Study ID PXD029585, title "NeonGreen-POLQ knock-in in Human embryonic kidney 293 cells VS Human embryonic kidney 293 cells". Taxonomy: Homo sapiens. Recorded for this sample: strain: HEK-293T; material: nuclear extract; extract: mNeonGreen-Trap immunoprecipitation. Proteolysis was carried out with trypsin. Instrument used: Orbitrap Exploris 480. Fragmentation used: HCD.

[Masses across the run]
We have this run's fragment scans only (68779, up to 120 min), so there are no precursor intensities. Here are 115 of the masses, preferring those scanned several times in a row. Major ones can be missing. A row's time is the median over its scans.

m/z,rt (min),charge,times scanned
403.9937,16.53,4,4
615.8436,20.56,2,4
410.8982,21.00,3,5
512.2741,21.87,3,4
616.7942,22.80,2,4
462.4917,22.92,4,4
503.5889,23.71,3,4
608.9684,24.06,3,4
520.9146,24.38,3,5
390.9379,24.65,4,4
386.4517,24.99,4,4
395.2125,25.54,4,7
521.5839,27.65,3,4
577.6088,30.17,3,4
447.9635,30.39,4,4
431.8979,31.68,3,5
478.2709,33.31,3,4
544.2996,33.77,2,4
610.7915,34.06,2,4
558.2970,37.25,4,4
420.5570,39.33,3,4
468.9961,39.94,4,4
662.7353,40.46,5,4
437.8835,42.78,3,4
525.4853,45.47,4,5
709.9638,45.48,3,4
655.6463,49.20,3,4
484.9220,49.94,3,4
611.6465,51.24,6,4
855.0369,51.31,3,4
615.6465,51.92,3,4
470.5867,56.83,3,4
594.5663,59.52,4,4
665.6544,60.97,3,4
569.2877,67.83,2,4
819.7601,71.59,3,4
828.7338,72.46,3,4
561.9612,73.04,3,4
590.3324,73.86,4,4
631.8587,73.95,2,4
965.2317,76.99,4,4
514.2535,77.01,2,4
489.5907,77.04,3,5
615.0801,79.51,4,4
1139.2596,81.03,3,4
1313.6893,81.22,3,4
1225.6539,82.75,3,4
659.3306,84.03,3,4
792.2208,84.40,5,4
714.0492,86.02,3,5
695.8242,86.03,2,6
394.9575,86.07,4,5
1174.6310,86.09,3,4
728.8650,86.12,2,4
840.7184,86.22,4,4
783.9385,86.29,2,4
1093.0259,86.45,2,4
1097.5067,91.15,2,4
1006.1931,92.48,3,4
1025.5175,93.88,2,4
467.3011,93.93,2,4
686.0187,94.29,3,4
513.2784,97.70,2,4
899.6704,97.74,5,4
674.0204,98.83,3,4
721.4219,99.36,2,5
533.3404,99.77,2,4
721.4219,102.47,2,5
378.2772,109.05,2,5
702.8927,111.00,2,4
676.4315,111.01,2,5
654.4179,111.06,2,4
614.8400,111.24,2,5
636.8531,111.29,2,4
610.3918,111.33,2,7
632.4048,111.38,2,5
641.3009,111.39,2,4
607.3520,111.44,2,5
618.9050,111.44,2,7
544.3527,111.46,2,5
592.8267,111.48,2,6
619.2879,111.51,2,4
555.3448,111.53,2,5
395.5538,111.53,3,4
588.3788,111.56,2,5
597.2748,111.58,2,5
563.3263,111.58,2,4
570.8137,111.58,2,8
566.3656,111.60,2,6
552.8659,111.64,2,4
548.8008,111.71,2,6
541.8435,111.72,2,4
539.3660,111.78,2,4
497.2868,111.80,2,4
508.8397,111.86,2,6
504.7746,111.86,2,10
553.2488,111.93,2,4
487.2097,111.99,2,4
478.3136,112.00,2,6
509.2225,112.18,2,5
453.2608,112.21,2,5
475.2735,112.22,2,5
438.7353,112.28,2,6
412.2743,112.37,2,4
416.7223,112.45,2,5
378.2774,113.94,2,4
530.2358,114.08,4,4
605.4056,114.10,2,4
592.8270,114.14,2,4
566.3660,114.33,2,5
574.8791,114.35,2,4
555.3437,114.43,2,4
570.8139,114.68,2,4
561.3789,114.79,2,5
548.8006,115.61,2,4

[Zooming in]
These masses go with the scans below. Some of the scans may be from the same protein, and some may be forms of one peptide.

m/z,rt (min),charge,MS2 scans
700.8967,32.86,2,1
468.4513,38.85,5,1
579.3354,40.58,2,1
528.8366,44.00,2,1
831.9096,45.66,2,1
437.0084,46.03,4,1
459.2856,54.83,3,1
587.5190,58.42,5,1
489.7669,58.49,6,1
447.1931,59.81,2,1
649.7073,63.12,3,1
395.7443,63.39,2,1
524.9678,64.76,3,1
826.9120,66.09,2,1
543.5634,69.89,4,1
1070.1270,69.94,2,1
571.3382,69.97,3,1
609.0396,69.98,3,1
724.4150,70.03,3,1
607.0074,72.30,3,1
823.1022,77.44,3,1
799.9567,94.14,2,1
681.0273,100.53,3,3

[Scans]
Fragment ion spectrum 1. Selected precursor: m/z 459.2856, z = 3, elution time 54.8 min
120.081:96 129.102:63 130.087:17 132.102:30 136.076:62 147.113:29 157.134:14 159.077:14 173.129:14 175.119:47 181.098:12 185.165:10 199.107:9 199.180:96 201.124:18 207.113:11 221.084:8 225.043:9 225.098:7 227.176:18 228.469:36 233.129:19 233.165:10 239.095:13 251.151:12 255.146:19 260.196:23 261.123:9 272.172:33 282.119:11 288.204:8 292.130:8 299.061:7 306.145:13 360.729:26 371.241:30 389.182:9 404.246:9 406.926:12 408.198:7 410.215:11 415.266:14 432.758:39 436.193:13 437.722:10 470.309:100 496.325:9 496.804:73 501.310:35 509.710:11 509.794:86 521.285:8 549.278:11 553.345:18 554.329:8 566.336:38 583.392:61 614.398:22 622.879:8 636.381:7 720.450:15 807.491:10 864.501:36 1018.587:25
Annotation: y1 +R at 175.119 | y3 +PV at 371.241 | y4 +V at 470.309 | b2++ +KK at 129.102
Best candidate: KKTEPKPPVPVR (0.50)

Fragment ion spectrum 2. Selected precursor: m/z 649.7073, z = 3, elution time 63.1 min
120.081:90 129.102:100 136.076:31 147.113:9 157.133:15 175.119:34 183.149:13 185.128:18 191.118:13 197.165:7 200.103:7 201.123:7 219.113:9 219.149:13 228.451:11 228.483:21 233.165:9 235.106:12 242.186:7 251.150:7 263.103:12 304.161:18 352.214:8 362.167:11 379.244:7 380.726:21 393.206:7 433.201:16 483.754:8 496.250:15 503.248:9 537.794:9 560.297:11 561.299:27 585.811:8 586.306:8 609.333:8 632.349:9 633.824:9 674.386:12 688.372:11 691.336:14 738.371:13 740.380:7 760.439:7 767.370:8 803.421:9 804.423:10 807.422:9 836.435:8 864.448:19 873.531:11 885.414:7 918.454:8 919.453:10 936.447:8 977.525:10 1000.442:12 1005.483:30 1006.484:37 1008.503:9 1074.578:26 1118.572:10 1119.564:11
Annotation: y1 +K at 147.113 | y7 at 807.422 | y8 +G at 864.448 | y9 +L at 977.525 | y10 +P at 1074.578 | y10++ at 537.794 | b2 +KI at 242.186 | b6++ at 352.214 | b7 +G at 760.439 | b7++ at 380.726 | b8 +I at 873.531 | y1-H2O at 129.102 | imm. F at 120.081
Best candidate: KILNPHGIPLGPLDFSTK (0.90)

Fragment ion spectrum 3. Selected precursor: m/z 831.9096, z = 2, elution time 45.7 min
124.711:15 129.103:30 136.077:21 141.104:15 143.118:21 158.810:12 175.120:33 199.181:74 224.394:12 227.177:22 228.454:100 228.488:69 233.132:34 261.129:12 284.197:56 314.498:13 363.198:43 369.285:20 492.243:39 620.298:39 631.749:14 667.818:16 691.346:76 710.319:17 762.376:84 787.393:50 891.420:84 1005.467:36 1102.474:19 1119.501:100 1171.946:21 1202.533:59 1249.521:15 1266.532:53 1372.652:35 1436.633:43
Annotation: y1 +R at 175.120 | y3 +ST at 363.198 | y4 +E at 492.243 | y5 +Q at 620.298 | y6 +A at 691.346 | y7 +A at 762.376 | y8 +E at 891.420 | y9 +N at 1005.467 | y10 +N at 1119.501 | y11 +M(ox) at 1266.532 | y13 +GL at 1436.633 | b2 +LI at 227.177 | b3 +G at 284.197 | y10-NH3 at 1102.474 | y11-NH3 at 1249.521 | y13-CH4SO at 1372.652 | y13-NH3++ at 710.319 | a2 at 199.181 | internal LM(ox)-CO at 233.132 | internal LM(ox) at 261.129
Best candidate: LIGLM(ox)NNEAAQESTR (0.99)

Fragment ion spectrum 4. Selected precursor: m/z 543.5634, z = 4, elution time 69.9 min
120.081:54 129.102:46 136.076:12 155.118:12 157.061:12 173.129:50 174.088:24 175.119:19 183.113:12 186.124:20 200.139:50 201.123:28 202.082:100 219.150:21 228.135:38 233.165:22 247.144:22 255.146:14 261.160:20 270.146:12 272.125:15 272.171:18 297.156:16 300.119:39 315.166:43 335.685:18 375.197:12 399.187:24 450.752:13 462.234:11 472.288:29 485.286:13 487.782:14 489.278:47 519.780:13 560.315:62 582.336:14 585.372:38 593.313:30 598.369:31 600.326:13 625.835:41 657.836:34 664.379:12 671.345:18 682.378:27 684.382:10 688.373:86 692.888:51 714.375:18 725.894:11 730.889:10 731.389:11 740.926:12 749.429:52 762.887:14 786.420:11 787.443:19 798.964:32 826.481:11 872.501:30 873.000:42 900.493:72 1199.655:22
Annotation: y1 +R at 175.119 | y2 +P at 272.171 | y4 +SL at 472.288 | y5 +I at 585.372 | y7 +PW(diox) at 900.493 | y7++ at 450.752 | y10 +GNK at 1199.655 | y10++ at 600.326 | y11++ +K at 664.379 | y12++ +G at 692.888 | y13++ +I at 749.429 | y14++ +V at 798.964 | y15++ +F at 872.501 | b2 +LS at 201.123 | b3 +N at 315.166 | y2-NH3 at 255.146 | y4-NH3++ at 228.135 | y6-NH3 at 786.420 | b2-H2O at 183.113 | b3-H2O at 297.156 | b8-H2O at 826.481 | a2 at 173.129 | internal SN-CO at 174.088 | internal GK at 186.124 | internal SN at 202.082 | internal FV-CO at 219.150 | internal IF-CO at 233.165 | internal FV at 247.144 | internal IF at 261.160 | internal SNIF at 462.234 | imm. F at 120.081 | y15++ isotope at 873.000
Best candidate: LSNIFVIGKGNKPW(diox)ISLPR (0.90)

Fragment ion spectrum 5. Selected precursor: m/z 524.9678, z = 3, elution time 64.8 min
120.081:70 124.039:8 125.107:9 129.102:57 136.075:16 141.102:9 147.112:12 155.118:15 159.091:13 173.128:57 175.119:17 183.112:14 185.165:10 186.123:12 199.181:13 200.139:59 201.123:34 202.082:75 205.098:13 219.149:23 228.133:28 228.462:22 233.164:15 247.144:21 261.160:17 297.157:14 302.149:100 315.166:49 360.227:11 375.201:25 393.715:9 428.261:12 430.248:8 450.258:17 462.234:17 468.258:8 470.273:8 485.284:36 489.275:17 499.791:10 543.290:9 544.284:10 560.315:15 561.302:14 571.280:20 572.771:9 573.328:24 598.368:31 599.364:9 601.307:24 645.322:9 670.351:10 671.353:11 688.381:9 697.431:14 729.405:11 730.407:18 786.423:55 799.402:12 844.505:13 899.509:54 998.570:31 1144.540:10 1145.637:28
Compared with scan 4, this peptide measures about 598.34 Da lighter. Shared peaks include scan 4's b2 and b3. Shifted by that mass, divided by the ion's charge: scan 4's y7 to 302.149 (y2 here), y10 to 601.307 (y5 here), y12++ to 393.715 (y7++ here), y13++ to 450.258 (y8++ here), y14++ to 499.791 (y9++ here).
Annotation: y1 +W at 205.098 | y2 +P at 302.149 | y3 +K at 430.248 | y4 +N at 544.284 | y5 +G at 601.307 | y6 +K at 729.405 | y7 +G at 786.423 | y7++ at 393.715 | y8 +I at 899.509 | y8++ at 450.258 | y9 +V at 998.570 | y9++ at 499.791 | y10 +F at 1145.637 | y10++ at 573.328 | y13++ +SNI at 730.407 | b2 +LS at 201.123 | b3 +N at 315.166 | b2-H2O at 183.112 | b3-H2O at 297.157 | a2 at 173.128 | internal GK at 186.123 | internal NI-CO at 200.139 | internal SN at 202.082 | internal FV-CO at 219.149 | internal NI at 228.133 | internal IF-CO at 233.164 | internal FV at 247.144 | internal IF at 261.160 | internal IFV at 360.227 | internal NIF at 375.201 | internal KGNK at 428.261 | internal SNIF at 462.234 | imm. F at 120.081 | imm. W at 159.091
Best candidate: LSNIFVIGKGNKPW (0.99)

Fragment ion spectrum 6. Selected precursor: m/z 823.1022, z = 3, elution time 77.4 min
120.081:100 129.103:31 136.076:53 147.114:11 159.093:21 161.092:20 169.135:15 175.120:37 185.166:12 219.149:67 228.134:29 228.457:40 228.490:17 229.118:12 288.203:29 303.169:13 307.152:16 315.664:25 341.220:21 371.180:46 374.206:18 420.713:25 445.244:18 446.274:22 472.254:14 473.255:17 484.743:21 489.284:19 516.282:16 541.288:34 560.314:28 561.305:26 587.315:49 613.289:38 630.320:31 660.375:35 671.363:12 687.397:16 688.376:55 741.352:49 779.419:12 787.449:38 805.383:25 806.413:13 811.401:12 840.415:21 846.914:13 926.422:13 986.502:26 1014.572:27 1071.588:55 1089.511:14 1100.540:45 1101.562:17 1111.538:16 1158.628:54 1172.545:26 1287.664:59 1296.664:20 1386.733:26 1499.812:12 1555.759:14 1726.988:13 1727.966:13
Annotation: y1 +R at 175.120 | y2 +I at 288.203 | y4 +NS at 489.284 | y6 +AQ at 688.376 | y7 +V at 787.449 | y10++ +FGK at 560.314 | y4-NH3 at 472.254 | y13-H2O at 1386.733 | imm. F at 120.081
Best candidate: AGAAFFNEVRN(deam)AVFGKVAQNSIR (0.25); else AGAAFFN(deam)EVRNAVFGKVAQNSIR (0.20); else AGAAFFNEVRNAVFGKVAQNSIR with an M+1 precursor (0.15)
The extra dalton could be deamidation or an isotope peak.

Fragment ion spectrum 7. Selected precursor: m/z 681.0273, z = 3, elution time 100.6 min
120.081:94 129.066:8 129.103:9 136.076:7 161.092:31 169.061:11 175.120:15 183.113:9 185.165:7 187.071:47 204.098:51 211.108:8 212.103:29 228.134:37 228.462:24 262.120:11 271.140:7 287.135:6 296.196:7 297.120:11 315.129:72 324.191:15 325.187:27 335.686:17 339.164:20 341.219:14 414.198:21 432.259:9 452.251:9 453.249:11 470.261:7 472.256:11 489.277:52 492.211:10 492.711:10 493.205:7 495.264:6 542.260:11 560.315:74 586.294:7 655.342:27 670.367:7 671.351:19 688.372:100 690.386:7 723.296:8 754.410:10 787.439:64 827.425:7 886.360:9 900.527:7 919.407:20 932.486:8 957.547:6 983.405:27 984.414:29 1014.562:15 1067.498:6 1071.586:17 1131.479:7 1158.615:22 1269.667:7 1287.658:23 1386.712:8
Annotation: no ion series assigned
Best candidate: unknown

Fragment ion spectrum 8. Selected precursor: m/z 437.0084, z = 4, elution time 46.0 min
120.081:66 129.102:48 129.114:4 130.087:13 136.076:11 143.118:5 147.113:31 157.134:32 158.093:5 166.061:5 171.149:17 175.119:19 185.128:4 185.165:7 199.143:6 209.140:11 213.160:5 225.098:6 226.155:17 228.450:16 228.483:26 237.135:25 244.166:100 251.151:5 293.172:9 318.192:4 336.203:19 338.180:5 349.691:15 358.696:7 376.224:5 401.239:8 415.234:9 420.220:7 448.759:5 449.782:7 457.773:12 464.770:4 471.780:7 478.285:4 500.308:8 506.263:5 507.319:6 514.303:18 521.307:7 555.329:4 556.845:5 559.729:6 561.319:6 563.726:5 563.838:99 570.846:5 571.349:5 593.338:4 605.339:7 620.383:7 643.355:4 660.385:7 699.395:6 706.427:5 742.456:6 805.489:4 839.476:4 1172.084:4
Annotation: y1 +K at 147.113 | y2 +P at 244.166 | y4 +FD at 506.263 | y5 +V at 605.339 | b2 +VV at 199.143 | b3 +H at 336.203 | b8++ at 457.773 | b9++ +I at 514.303 | b10++ +L at 570.846 | b11++ +V at 620.383 | y1-H2O at 129.102 | y1-NH3 at 130.087 | y2-H2O at 226.155 | b3-H2O at 318.192 | b8-H2O++ at 448.759 | a2 at 171.149 | imm. F at 120.081 | b10++ isotope at 571.349
Best candidate: VVHVVDKHILVFDPK (0.99)

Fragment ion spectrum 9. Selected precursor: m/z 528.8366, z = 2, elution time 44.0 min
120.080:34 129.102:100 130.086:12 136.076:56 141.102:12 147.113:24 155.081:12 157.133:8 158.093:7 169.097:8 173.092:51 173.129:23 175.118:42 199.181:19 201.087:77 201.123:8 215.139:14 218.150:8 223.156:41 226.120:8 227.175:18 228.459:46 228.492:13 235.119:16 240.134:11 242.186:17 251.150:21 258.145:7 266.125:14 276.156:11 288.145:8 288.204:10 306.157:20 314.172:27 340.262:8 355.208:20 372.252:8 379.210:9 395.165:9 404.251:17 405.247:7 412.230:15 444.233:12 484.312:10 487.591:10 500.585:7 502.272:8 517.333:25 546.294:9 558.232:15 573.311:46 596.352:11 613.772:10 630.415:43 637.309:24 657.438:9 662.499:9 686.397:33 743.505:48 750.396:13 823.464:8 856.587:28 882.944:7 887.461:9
Annotation: y1 +K at 147.113 | y2 +E at 276.156 | y3 +K at 404.251 | y4 +L at 517.333 | y5 +L at 630.415 | y6 +L at 743.505 | y6++ at 372.252 | y7 +I at 856.587 | b2 +AE at 201.087 | b3 +I at 314.172 | y1-H2O at 129.102 | y1-NH3 at 130.086 | y2-H2O at 258.145 | y8-H2O++ at 484.312 | a2 at 173.092 | internal ILL at 340.262
Best candidate: AEILLLKEK (0.99)
Looks chimeric with: HQEYLNSILQHAK, 3+, precursor 527.61. Ions: y2 at 218.150 | b2 at 266.125 | y3 at 355.208 | b3 at 395.165 | b4 at 558.232 | y5 at 596.352

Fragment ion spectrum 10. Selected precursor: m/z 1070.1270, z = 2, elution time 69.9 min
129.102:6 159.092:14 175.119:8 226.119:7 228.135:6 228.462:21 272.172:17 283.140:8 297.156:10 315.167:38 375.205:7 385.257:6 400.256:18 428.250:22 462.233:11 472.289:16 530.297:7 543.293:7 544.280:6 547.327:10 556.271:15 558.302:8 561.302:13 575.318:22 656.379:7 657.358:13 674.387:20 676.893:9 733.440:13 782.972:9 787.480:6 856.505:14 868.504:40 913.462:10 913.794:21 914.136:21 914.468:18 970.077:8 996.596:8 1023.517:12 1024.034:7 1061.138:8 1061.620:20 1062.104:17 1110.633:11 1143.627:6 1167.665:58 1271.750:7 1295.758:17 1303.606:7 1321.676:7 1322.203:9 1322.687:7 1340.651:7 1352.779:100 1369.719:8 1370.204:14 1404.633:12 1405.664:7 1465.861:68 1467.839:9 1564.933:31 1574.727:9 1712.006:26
Against scan 4, this peptide measures about 31.99 Da lighter. Shared peaks include scan 4's b3, y1, y2 and y4. Shifted by that mass, divided by the ion's charge: that scan's y7 to 868.504, y10 to 1167.665, y12++ to 676.893, y13++ to 733.440, y14++ to 782.972.
Annotation: y1 +R at 175.119 | y2 +P at 272.172 | y3 +L at 385.257 | y4 +S at 472.289 | y7 +PWI at 868.504 | y8 +K at 996.596 | y9 +N at 1110.633 | y10 +G at 1167.665 | y11 +K at 1295.758 | y12 +G at 1352.779 | y12++ at 676.893 | y13 +I at 1465.861 | y13++ at 733.440 | y14 +V at 1564.933 | y14++ at 782.972 | y15 +F at 1712.006 | y15++ at 856.505 | b3 +LSN at 315.167 | b4 +I at 428.250 | b5 +F at 575.318 | b6 +V at 674.387 | b12 at 1271.750 | b3-H2O at 297.156 | b6-H2O at 656.379 | b6-NH3 at 657.358 | a4 at 400.256 | a5 at 547.327 | precursor-NH3++ at 1061.620 | internal NI at 228.135 | internal NIF at 375.205 | internal SNIF at 462.233 | imm. W at 159.092
Best candidate: LSNIFVIGKGNKPWISLPR (0.99)

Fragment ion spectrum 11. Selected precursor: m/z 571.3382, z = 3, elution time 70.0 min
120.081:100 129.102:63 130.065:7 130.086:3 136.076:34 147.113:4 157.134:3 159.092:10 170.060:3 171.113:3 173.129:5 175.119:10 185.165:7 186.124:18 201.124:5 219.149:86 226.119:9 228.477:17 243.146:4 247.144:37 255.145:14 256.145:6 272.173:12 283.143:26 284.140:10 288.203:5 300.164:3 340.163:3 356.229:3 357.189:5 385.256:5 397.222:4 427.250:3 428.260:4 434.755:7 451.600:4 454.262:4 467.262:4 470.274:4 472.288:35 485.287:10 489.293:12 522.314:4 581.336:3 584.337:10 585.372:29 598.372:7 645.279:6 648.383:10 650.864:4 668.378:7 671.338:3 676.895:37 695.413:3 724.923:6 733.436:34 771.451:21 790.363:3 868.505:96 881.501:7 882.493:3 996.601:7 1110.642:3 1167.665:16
Compared with scan 10, this peptide measures about 427.25 Da lighter. Shared peaks include that scan's y3, y4, y7, y8, y9, y10, y12++ and y13++. Moved by the same mass: scan 10's b6 to 247.144 (b2 here).
Annotation: y1 +R at 175.119 | y2 +P at 272.173 | y3 +L at 385.256 | y4 +S at 472.288 | y5 +I at 585.372 | y6 +W at 771.451 | y7 +P at 868.505 | y7++ at 434.755 | y8 +K at 996.601 | y9 +N at 1110.642 | y10 +G at 1167.665 | y10++ at 584.337 | y11++ +K at 648.383 | y12++ +G at 676.895 | y12+++ at 451.600 | y13++ +I at 733.436 | y13+++ at 489.293 | y14+++ +V at 522.314 | b2 +FV at 247.144 | y2-NH3 at 255.145 | y12-NH3++ at 668.378 | y13-NH3++ at 724.923 | a2 at 219.149 | internal IG at 171.113 | internal IS-CO at 173.129 | internal GK at 186.124 | internal IS at 201.124 | internal NK at 243.146 | internal PW-CO at 256.145 | internal PW at 284.140 | internal KGN at 300.164 | internal IGKG at 356.229 | internal GKGN at 357.189 | internal PWI at 397.222 | internal KGNK at 428.260 | imm. F at 120.081 | imm. W at 159.092
Best candidate: FVIGKGNKPWISLPR (0.99)

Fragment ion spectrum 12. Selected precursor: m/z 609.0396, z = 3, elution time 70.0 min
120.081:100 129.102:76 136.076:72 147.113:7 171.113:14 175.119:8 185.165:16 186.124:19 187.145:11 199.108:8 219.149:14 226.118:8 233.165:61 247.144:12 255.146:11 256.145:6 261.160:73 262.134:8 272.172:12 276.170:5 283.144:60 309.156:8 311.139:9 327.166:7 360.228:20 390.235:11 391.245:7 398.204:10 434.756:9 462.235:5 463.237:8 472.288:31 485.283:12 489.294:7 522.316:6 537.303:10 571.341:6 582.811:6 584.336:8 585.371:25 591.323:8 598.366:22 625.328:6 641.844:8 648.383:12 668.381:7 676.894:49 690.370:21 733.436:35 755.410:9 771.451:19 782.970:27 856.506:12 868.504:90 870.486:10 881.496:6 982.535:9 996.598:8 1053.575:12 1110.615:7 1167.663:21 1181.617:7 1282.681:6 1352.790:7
Relative to scan 11, this peptide measures about 113.10 Da heavier. Recurring here: scan 11's y8, y10, y10++, y11++, y12++, y13++, y13+++ and y14+++.
Annotation: y1 +R at 175.119 | y2 +P at 272.172 | y4 +SL at 472.288 | y5 +I at 585.371 | y6 +W at 771.451 | y7 +P at 868.504 | y7++ at 434.756 | y8 +K at 996.598 | y10 +GN at 1167.663 | y10++ at 584.336 | y11++ +K at 648.383 | y12 +G at 1352.790 | y12++ at 676.894 | y13++ +I at 733.436 | y13+++ at 489.294 | y14++ +V at 782.970 | y14+++ at 522.316 | y15++ +F at 856.506 | y15+++ at 571.341 | b2 +IF at 261.160 | b3 +V at 360.228 | y2-NH3 at 255.146 | y12-NH3++ at 668.381 | a2 at 233.165 | internal IG at 171.113 | internal GK at 186.124 | internal FV-CO at 219.149 | internal FV at 247.144 | imm. F at 120.081
Best candidate: IFVIGKGNKPWISLPR (0.90)

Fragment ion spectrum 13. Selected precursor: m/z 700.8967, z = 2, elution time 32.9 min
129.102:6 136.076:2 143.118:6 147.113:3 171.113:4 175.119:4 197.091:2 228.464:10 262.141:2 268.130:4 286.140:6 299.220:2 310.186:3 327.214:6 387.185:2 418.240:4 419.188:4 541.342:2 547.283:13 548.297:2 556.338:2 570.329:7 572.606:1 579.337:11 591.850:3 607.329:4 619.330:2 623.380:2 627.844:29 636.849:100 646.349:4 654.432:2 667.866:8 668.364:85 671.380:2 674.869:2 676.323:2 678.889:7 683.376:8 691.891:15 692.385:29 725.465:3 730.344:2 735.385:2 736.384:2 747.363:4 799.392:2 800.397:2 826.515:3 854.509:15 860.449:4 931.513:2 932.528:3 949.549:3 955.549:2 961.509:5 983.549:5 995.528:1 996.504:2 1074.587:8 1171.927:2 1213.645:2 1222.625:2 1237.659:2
Annotation: y1 +K at 147.113 | y2 +D at 262.141 | y3 +R at 418.240 | y4 +E at 547.283 | y5 +E at 676.323 | y6 +A at 747.363 | y7 +I at 860.449 | y9 +LT at 1074.587 | b2 +GI at 171.113 | b3 +R at 327.214 | b5 +LT at 541.342 | b6 +I at 654.432 | b7 +A at 725.465 | b8 +E at 854.509 | b9 +E at 983.549 | b10++ +R at 570.329 | b11++ +D at 627.844 | y1-H2O at 129.102 | y6-NH3 at 730.344 | y10-NH3 at 1213.645 | y10-NH3++ at 607.329 | b3-NH3 at 310.186 | b11-NH3 at 1237.659 | b11-NH3++ at 619.330 | a2 at 143.118 | a3 at 299.220 | a8 at 826.515 | precursor-H2O++ at 691.891 | precursor-NH3++ at 692.385
Best candidate: GIRLTIAEERDK (0.99)

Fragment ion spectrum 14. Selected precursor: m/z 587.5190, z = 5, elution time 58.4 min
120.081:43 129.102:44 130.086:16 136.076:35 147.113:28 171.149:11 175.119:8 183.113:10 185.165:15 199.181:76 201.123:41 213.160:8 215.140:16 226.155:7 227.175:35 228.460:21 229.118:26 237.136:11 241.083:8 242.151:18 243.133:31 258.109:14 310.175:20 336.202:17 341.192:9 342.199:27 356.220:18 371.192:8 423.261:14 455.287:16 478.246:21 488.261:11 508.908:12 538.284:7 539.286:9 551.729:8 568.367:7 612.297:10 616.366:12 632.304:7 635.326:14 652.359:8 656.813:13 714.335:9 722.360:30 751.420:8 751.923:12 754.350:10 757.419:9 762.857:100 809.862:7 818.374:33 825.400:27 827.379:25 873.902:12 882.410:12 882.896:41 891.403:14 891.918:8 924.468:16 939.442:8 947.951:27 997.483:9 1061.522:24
Annotation: y1 +K at 147.113 | y3 +HG at 341.192 | y4 +F at 488.261 | y5 +F at 635.326 | y6 +S at 722.360 | y12+++ at 478.246 | b3 +VVH at 336.202 | b13++ at 751.420 | y1-H2O at 129.102 | y1-NH3 at 130.086 | a2 at 171.149 | imm. F at 120.081 | b13++ isotope at 751.923
Best candidate: VVHVVDKHILVFDPKQEEVSFFHGK (0.90)

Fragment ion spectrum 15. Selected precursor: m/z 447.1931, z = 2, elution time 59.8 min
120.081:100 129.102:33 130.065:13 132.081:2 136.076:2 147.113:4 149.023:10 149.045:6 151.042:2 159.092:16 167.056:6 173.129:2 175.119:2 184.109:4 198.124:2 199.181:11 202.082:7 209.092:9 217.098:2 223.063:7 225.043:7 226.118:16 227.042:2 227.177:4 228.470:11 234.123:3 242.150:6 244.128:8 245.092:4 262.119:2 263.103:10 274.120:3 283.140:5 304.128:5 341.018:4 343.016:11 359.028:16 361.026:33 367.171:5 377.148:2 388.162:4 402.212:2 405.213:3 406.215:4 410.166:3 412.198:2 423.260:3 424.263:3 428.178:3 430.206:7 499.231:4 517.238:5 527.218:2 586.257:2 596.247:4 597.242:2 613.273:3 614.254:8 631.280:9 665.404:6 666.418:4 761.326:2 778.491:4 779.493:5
Annotation: y1 +R at 175.119 | b2 +QP at 226.118 | b4 +SD at 428.178 | y4-CH4SO at 402.212 | y5-CH4SO at 517.238 | b2-NH3 at 209.092 | b4-H2O at 410.166 | a2 at 198.124
Best candidate: QPSDM(ox)GSR (0.90)

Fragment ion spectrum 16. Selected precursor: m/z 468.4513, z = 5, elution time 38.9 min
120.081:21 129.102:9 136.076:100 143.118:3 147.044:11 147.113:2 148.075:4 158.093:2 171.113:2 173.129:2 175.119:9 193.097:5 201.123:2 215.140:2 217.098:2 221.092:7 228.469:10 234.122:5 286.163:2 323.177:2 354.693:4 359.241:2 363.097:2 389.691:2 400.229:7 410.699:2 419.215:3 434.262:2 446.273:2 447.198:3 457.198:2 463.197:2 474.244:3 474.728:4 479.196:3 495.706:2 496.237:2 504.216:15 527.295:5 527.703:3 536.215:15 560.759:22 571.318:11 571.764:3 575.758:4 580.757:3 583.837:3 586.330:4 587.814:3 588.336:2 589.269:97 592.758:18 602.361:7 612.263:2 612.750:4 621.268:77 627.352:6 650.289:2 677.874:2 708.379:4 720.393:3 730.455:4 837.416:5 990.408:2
Annotation: y1 +R at 175.119 | y4 +ALS at 446.273 | y6 +GV at 602.361 | y7 +K at 730.455 | y8++ +H at 434.262 | y10++ +DA at 527.295 | y11++ +L at 583.837 | y12++ +S at 627.352 | y13++ +T at 677.874 | b7 at 708.379 | b7++ at 354.693 | b8 +E at 837.416 | b8++ at 419.215 | y1-NH3 at 158.093 | b8-NH3++ at 410.699 | imm. F at 120.081
Best candidate: KGHNGTIEFTSLDAHKGVALSR (0.90)

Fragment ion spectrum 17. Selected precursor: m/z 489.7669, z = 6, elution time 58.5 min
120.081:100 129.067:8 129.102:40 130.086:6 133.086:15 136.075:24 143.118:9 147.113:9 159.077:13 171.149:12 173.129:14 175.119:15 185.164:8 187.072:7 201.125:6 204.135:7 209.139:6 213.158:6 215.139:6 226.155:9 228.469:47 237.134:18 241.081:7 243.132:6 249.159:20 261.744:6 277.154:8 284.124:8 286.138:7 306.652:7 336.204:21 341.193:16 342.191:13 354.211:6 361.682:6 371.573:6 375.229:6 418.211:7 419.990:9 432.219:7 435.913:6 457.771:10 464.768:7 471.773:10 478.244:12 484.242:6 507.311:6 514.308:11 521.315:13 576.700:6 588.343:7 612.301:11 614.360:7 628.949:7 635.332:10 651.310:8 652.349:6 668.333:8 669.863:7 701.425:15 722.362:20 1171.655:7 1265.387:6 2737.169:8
Same neutral mass as scan 14, at another charge and at about the same time. Recurring here: that scan's b3, y1, y3, y5, y6 and y12+++.
Annotation: y1 +K at 147.113 | y2 +G at 204.135 | y3 +H at 341.193 | y5 +FF at 635.332 | y6 +S at 722.362 | y6++ at 361.682 | y11++ at 668.333 | y12+++ +P at 478.244 | b3 +VVH at 336.204 | b8++ at 457.771 | b9++ +I at 514.308 | y1-H2O at 129.102 | y1-NH3 at 130.086 | a2 at 171.149 | internal PKQ at 354.211 | internal PKQEE at 612.301 | imm. F at 120.081
Best candidate: VVHVVDKHILVFDPKQEEVSFFHGK (0.90)

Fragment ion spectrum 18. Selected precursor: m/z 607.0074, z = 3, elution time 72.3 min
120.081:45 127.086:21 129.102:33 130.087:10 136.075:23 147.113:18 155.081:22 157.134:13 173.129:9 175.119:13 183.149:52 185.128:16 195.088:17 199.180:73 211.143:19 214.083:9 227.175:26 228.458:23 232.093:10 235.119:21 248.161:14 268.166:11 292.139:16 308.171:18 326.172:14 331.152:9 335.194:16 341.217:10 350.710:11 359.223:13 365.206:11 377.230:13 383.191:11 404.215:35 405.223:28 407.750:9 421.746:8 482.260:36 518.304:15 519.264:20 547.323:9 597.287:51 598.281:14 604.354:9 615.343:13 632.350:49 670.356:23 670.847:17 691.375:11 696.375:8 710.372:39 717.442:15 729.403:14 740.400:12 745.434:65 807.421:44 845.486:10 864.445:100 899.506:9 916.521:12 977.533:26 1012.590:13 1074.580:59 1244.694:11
Relative to scan 2, the neutral mass is about 128.10 Da lighter. The peaks in common include scan 2's y1, y7, y8, y9 and y10. Moved by the same mass: scan 2's b7 to 632.350 (b6 here), b8 to 745.434 (b7 here).
Annotation: y1 +K at 147.113 | y2 +T at 248.161 | y3 +S at 335.194 | y4 +F at 482.260 | y5 +D at 597.287 | y6 +L at 710.372 | y7 +P at 807.421 | y7++ at 404.215 | y8 +G at 864.445 | y9 +L at 977.533 | y10 +P at 1074.580 | y12 +GI at 1244.694 | y13++ +H at 691.375 | b2 +IL at 227.175 | b3 +N at 341.217 | b6 +PHG at 632.350 | b7 +I at 745.434 | b8++ +P at 421.746 | b10 +LG at 1012.590 | y1-H2O at 129.102 | y1-NH3 at 130.087 | a2 at 199.180 | a6 at 604.354 | a7 at 717.442 | internal GP-CO at 127.086 | internal GP at 155.081 | internal IP-CO at 183.149 | internal HG at 195.088 | internal IP at 211.143 | internal PH at 235.119 | internal GIP at 268.166 | internal PHG at 292.139 | internal HGI at 308.171 | internal PLD at 326.172 | internal GPLD at 383.191 | internal PHGI at 405.223 | imm. F at 120.081
Best candidate: ILNPHGIPLGPLDFSTK (0.99)

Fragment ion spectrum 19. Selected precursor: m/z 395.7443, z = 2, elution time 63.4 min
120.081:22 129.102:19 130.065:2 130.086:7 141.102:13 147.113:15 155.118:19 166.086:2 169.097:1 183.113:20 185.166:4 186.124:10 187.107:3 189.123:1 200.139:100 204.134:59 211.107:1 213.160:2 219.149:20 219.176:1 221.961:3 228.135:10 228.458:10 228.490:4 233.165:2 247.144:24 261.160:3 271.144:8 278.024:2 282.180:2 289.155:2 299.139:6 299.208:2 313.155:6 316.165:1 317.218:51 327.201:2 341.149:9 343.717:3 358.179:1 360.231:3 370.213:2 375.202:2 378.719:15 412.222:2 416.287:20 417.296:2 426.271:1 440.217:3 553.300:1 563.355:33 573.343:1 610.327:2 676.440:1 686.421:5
Annotation: y1 +K at 147.113 | y2 +G at 204.134 | y3 +I at 317.218 | y4 +V at 416.287 | y5 +F at 563.355 | y5++ at 282.180 | y6 +I at 676.440 | b2 +NI at 228.135 | b3 +F at 375.202 | y1-H2O at 129.102 | y1-NH3 at 130.086 | y2-H2O at 186.124 | y2-NH3 at 187.107 | y3-H2O at 299.208 | b2-NH3 at 211.107 | b3-NH3 at 358.179 | a2 at 200.139 | internal VI-CO at 185.166 | internal VI at 213.160 | internal FV-CO at 219.149 | internal IF-CO at 233.165 | internal FV at 247.144 | internal IF at 261.160 | internal IFV at 360.231 | imm. F at 120.081
Best candidate: NIFVIGK (0.99)

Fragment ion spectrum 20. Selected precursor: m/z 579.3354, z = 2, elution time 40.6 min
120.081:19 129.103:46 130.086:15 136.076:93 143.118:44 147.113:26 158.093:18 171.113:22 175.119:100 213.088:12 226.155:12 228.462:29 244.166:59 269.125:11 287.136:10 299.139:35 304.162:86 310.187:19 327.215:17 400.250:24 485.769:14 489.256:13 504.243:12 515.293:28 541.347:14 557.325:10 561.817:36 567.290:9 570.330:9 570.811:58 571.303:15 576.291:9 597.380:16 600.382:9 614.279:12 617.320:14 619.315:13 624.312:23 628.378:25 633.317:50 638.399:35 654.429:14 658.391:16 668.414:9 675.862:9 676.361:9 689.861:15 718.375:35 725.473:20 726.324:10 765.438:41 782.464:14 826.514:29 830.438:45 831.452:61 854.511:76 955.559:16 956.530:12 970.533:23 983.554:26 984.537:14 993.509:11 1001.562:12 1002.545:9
Against scan 13, this peptide measures about 243.12 Da lighter. Recurring here: that scan's b2, b3, b5, b6, b7, b8 and b9. Moved by the same mass: that scan's y3 to 175.119 (y1 here), y4 to 304.162 (y2 here), y6 to 504.243 (y4 here), y7 to 617.320 (y5 here), y9 to 831.452 (y7 here).
Annotation: y1 +R at 175.119 | y2 +E at 304.162 | y4 +AE at 504.243 | y5 +I at 617.320 | y6 +T at 718.375 | y7 +L at 831.452 | b2 +GI at 171.113 | b3 +R at 327.215 | b5 +LT at 541.347 | b6 +I at 654.429 | b7 +A at 725.473 | b8 +E at 854.511 | b9 +E at 983.554 | y1-NH3 at 158.093 | y2-NH3 at 287.136 | y8-NH3 at 970.533 | y8-NH3++ at 485.769 | b3-NH3 at 310.187 | a2 at 143.118 | a8 at 826.514 | a9 at 955.559 | precursor-H2O++ at 570.330
Best candidate: GIRLTIAEER (0.99)

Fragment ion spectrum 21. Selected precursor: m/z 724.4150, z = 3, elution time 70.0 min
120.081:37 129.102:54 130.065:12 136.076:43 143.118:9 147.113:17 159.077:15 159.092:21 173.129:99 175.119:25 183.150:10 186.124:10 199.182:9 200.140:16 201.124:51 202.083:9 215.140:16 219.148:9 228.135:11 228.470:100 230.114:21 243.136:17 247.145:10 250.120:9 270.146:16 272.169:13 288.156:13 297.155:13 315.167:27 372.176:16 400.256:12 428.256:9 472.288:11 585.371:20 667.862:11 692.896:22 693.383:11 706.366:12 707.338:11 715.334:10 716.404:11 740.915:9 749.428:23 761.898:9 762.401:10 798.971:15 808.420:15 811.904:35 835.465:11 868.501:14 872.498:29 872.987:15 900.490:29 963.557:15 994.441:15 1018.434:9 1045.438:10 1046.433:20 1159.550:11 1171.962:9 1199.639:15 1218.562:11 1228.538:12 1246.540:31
The same neutral mass as scan 4, in a different charge state and at about the same time. Recurring here: that scan's y4, y5, y7, y10, y12++, y13++, y14++ and y15++.
Annotation: y1 +R at 175.119 | y2 +P at 272.169 | y4 +SL at 472.288 | y5 +I at 585.371 | y7 +PW(diox) at 900.490 | y10 +GNK at 1199.639 | y12++ +GK at 692.896 | y13++ +I at 749.428 | y14++ +V at 798.971 | y15++ +F at 872.498 | b2 +LS at 201.124 | b3 +N at 315.167 | b4 +I at 428.256 | y4-NH3++ at 228.135 | y13-NH3++ at 740.915 | b3-H2O at 297.155 | a2 at 173.129 | a4 at 400.256 | imm. F at 120.081 | imm. W at 159.092
Best candidate: LSNIFVIGKGNKPW(diox)ISLPR (0.85)

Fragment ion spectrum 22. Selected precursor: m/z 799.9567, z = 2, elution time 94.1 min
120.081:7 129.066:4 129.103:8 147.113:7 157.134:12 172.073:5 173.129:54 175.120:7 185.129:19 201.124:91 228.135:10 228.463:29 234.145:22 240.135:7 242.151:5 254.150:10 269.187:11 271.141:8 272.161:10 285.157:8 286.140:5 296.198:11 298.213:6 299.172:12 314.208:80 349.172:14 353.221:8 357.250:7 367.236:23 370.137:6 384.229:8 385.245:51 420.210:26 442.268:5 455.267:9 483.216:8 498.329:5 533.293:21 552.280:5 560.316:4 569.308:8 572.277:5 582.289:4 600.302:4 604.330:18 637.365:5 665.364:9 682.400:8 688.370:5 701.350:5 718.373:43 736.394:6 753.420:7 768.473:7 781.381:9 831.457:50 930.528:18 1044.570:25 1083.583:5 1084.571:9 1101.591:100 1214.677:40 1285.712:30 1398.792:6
Annotation: y1 +K at 147.113 | y2 +S at 234.145 | y3 +D at 349.172 | y4 +A at 420.210 | y5 +L at 533.293 | y6 +A at 604.330 | y7 +N at 718.373 | y8 +I at 831.457 | y9 +V at 930.528 | y10 +N at 1044.570 | y11 +G at 1101.591 | y12 +L at 1214.677 | y13 +A at 1285.712 | y14 +L at 1398.792 | b2 +SL at 201.124 | b3 +L at 314.208 | b4 +A at 385.245 | b5 +L at 498.329 | y1-H2O at 129.103 | y7-NH3 at 701.350 | y11-H2O at 1083.583 | y11-NH3 at 1084.571 | b3-H2O at 296.198 | b4-H2O at 367.236 | a2 at 173.129 | a4 at 357.250 | internal LA-CO at 157.134 | internal GN at 172.073 | internal LA at 185.129 | internal IN at 228.135 | internal ALG at 242.151 | internal GNV at 271.141 | internal LGN at 285.157 | internal LLA at 298.213 | internal INA at 299.172
Best candidate: SLLALGNVINALADSK (0.99)

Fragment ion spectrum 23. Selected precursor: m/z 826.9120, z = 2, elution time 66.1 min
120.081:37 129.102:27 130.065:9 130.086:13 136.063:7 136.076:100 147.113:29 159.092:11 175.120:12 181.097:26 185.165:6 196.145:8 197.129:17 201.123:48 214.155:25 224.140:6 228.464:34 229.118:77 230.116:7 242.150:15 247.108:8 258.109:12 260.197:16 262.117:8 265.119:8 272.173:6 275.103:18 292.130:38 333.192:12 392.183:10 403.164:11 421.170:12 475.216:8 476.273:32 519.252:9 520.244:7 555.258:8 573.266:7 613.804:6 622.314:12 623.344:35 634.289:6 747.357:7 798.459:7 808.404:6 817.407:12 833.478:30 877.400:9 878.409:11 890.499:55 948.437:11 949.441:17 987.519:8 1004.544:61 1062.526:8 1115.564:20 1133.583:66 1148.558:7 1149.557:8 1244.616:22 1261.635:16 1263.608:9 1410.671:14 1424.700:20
Annotation: y1 +K at 147.113 | y2 +L at 260.197 | y4 +SE at 476.273 | y5 +F at 623.344 | y7 +PL at 833.478 | y8 +G at 890.499 | y9 +N at 1004.544 | y10 +E at 1133.583 | y11 +Q at 1261.635 | y12 +Y at 1424.700 | b2 +VE at 229.118 | b3 +Y at 392.183 | b4 +Q at 520.244 | y1-H2O at 129.102 | y1-NH3 at 130.086 | y9-NH3 at 987.519 | y10-H2O at 1115.564 | y11-NH3 at 1244.616 | y11-H2O++ at 622.314 | a2 at 201.123 | internal QE at 258.109 | internal YQ at 292.130 | internal EYQ-H2O at 403.164 | internal EYQ at 421.170 | imm. F at 120.081 | imm. Y at 136.076
Best candidate: VEYQENGPLFSELK (0.99)

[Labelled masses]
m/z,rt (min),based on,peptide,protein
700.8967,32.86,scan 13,GIRLTIAEERDK,RPS4X (or a close relative)
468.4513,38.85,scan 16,KGHNGTIEFTSLDAHKGVALSR,VRK2
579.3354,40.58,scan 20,GIRLTIAEER,RPS4X (or a close relative)
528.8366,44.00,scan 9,AEILLLKEK,KIF18A
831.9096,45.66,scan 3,LIGLM(ox)NNEAAQESTR,VRK2
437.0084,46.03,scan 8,VVHVVDKHILVFDPK,KIF18A
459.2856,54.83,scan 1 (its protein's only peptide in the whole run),KKTEPKPPVPVR (uncertain),"TET1, if the peptide is right (rests on one peptide)"
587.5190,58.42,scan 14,VVHVVDKHILVFDPKQEEVSFFHGK,KIF18A
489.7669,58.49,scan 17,VVHVVDKHILVFDPKQEEVSFFHGK,KIF18A
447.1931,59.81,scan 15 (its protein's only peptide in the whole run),QPSDM(ox)GSR,SIPA1L3 (rests on one peptide)
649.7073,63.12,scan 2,KILNPHGIPLGPLDFSTK,VRK2
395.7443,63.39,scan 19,NIFVIGK,RPS4X
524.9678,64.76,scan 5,LSNIFVIGKGNKPW,RPS4X
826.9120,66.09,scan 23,VEYQENGPLFSELK,VRK2
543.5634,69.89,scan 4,LSNIFVIGKGNKPW(diox)ISLPR,RPS4X
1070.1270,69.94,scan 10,LSNIFVIGKGNKPWISLPR,RPS4X
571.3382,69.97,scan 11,FVIGKGNKPWISLPR,RPS4X
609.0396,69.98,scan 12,IFVIGKGNKPWISLPR,RPS4X
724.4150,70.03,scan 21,LSNIFVIGKGNKPW(diox)ISLPR,RPS4X
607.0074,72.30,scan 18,ILNPHGIPLGPLDFSTK,VRK2
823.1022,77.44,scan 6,AGAAFFNEVRN(deam)AVFGKVAQNSIR (only a guess),"ABCB7, if the peptide is right"
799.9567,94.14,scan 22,SLLALGNVINALADSK,KIF18A
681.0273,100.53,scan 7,unassigned,-

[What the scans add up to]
- Scans 2, 3, 16, 18 and 23: 5 peptides of Serine/threonine-protein kinase VRK2 (VRK2, Q86Y07). These scans cover residues 62-75, 208-229, 311-328 and 384-398 of its 508 residues.
- Scans 4, 5, 10, 11, 12, 13, 19, 20 and 21: 7 peptides of Small ribosomal subunit protein eS4, X isoform (RPS4X, P62701). These scans cover residues 222-240 and 243-254 of its 263 residues. 2 of the peptides could also come from a close relative.
- Scans 8, 9, 14, 17 and 22: 4 peptides of Kinesin-like protein KIF18A (KIF18A, Q8NI77). These scans cover residues 33-57, 284-299 and 382-390 of its 898 residues.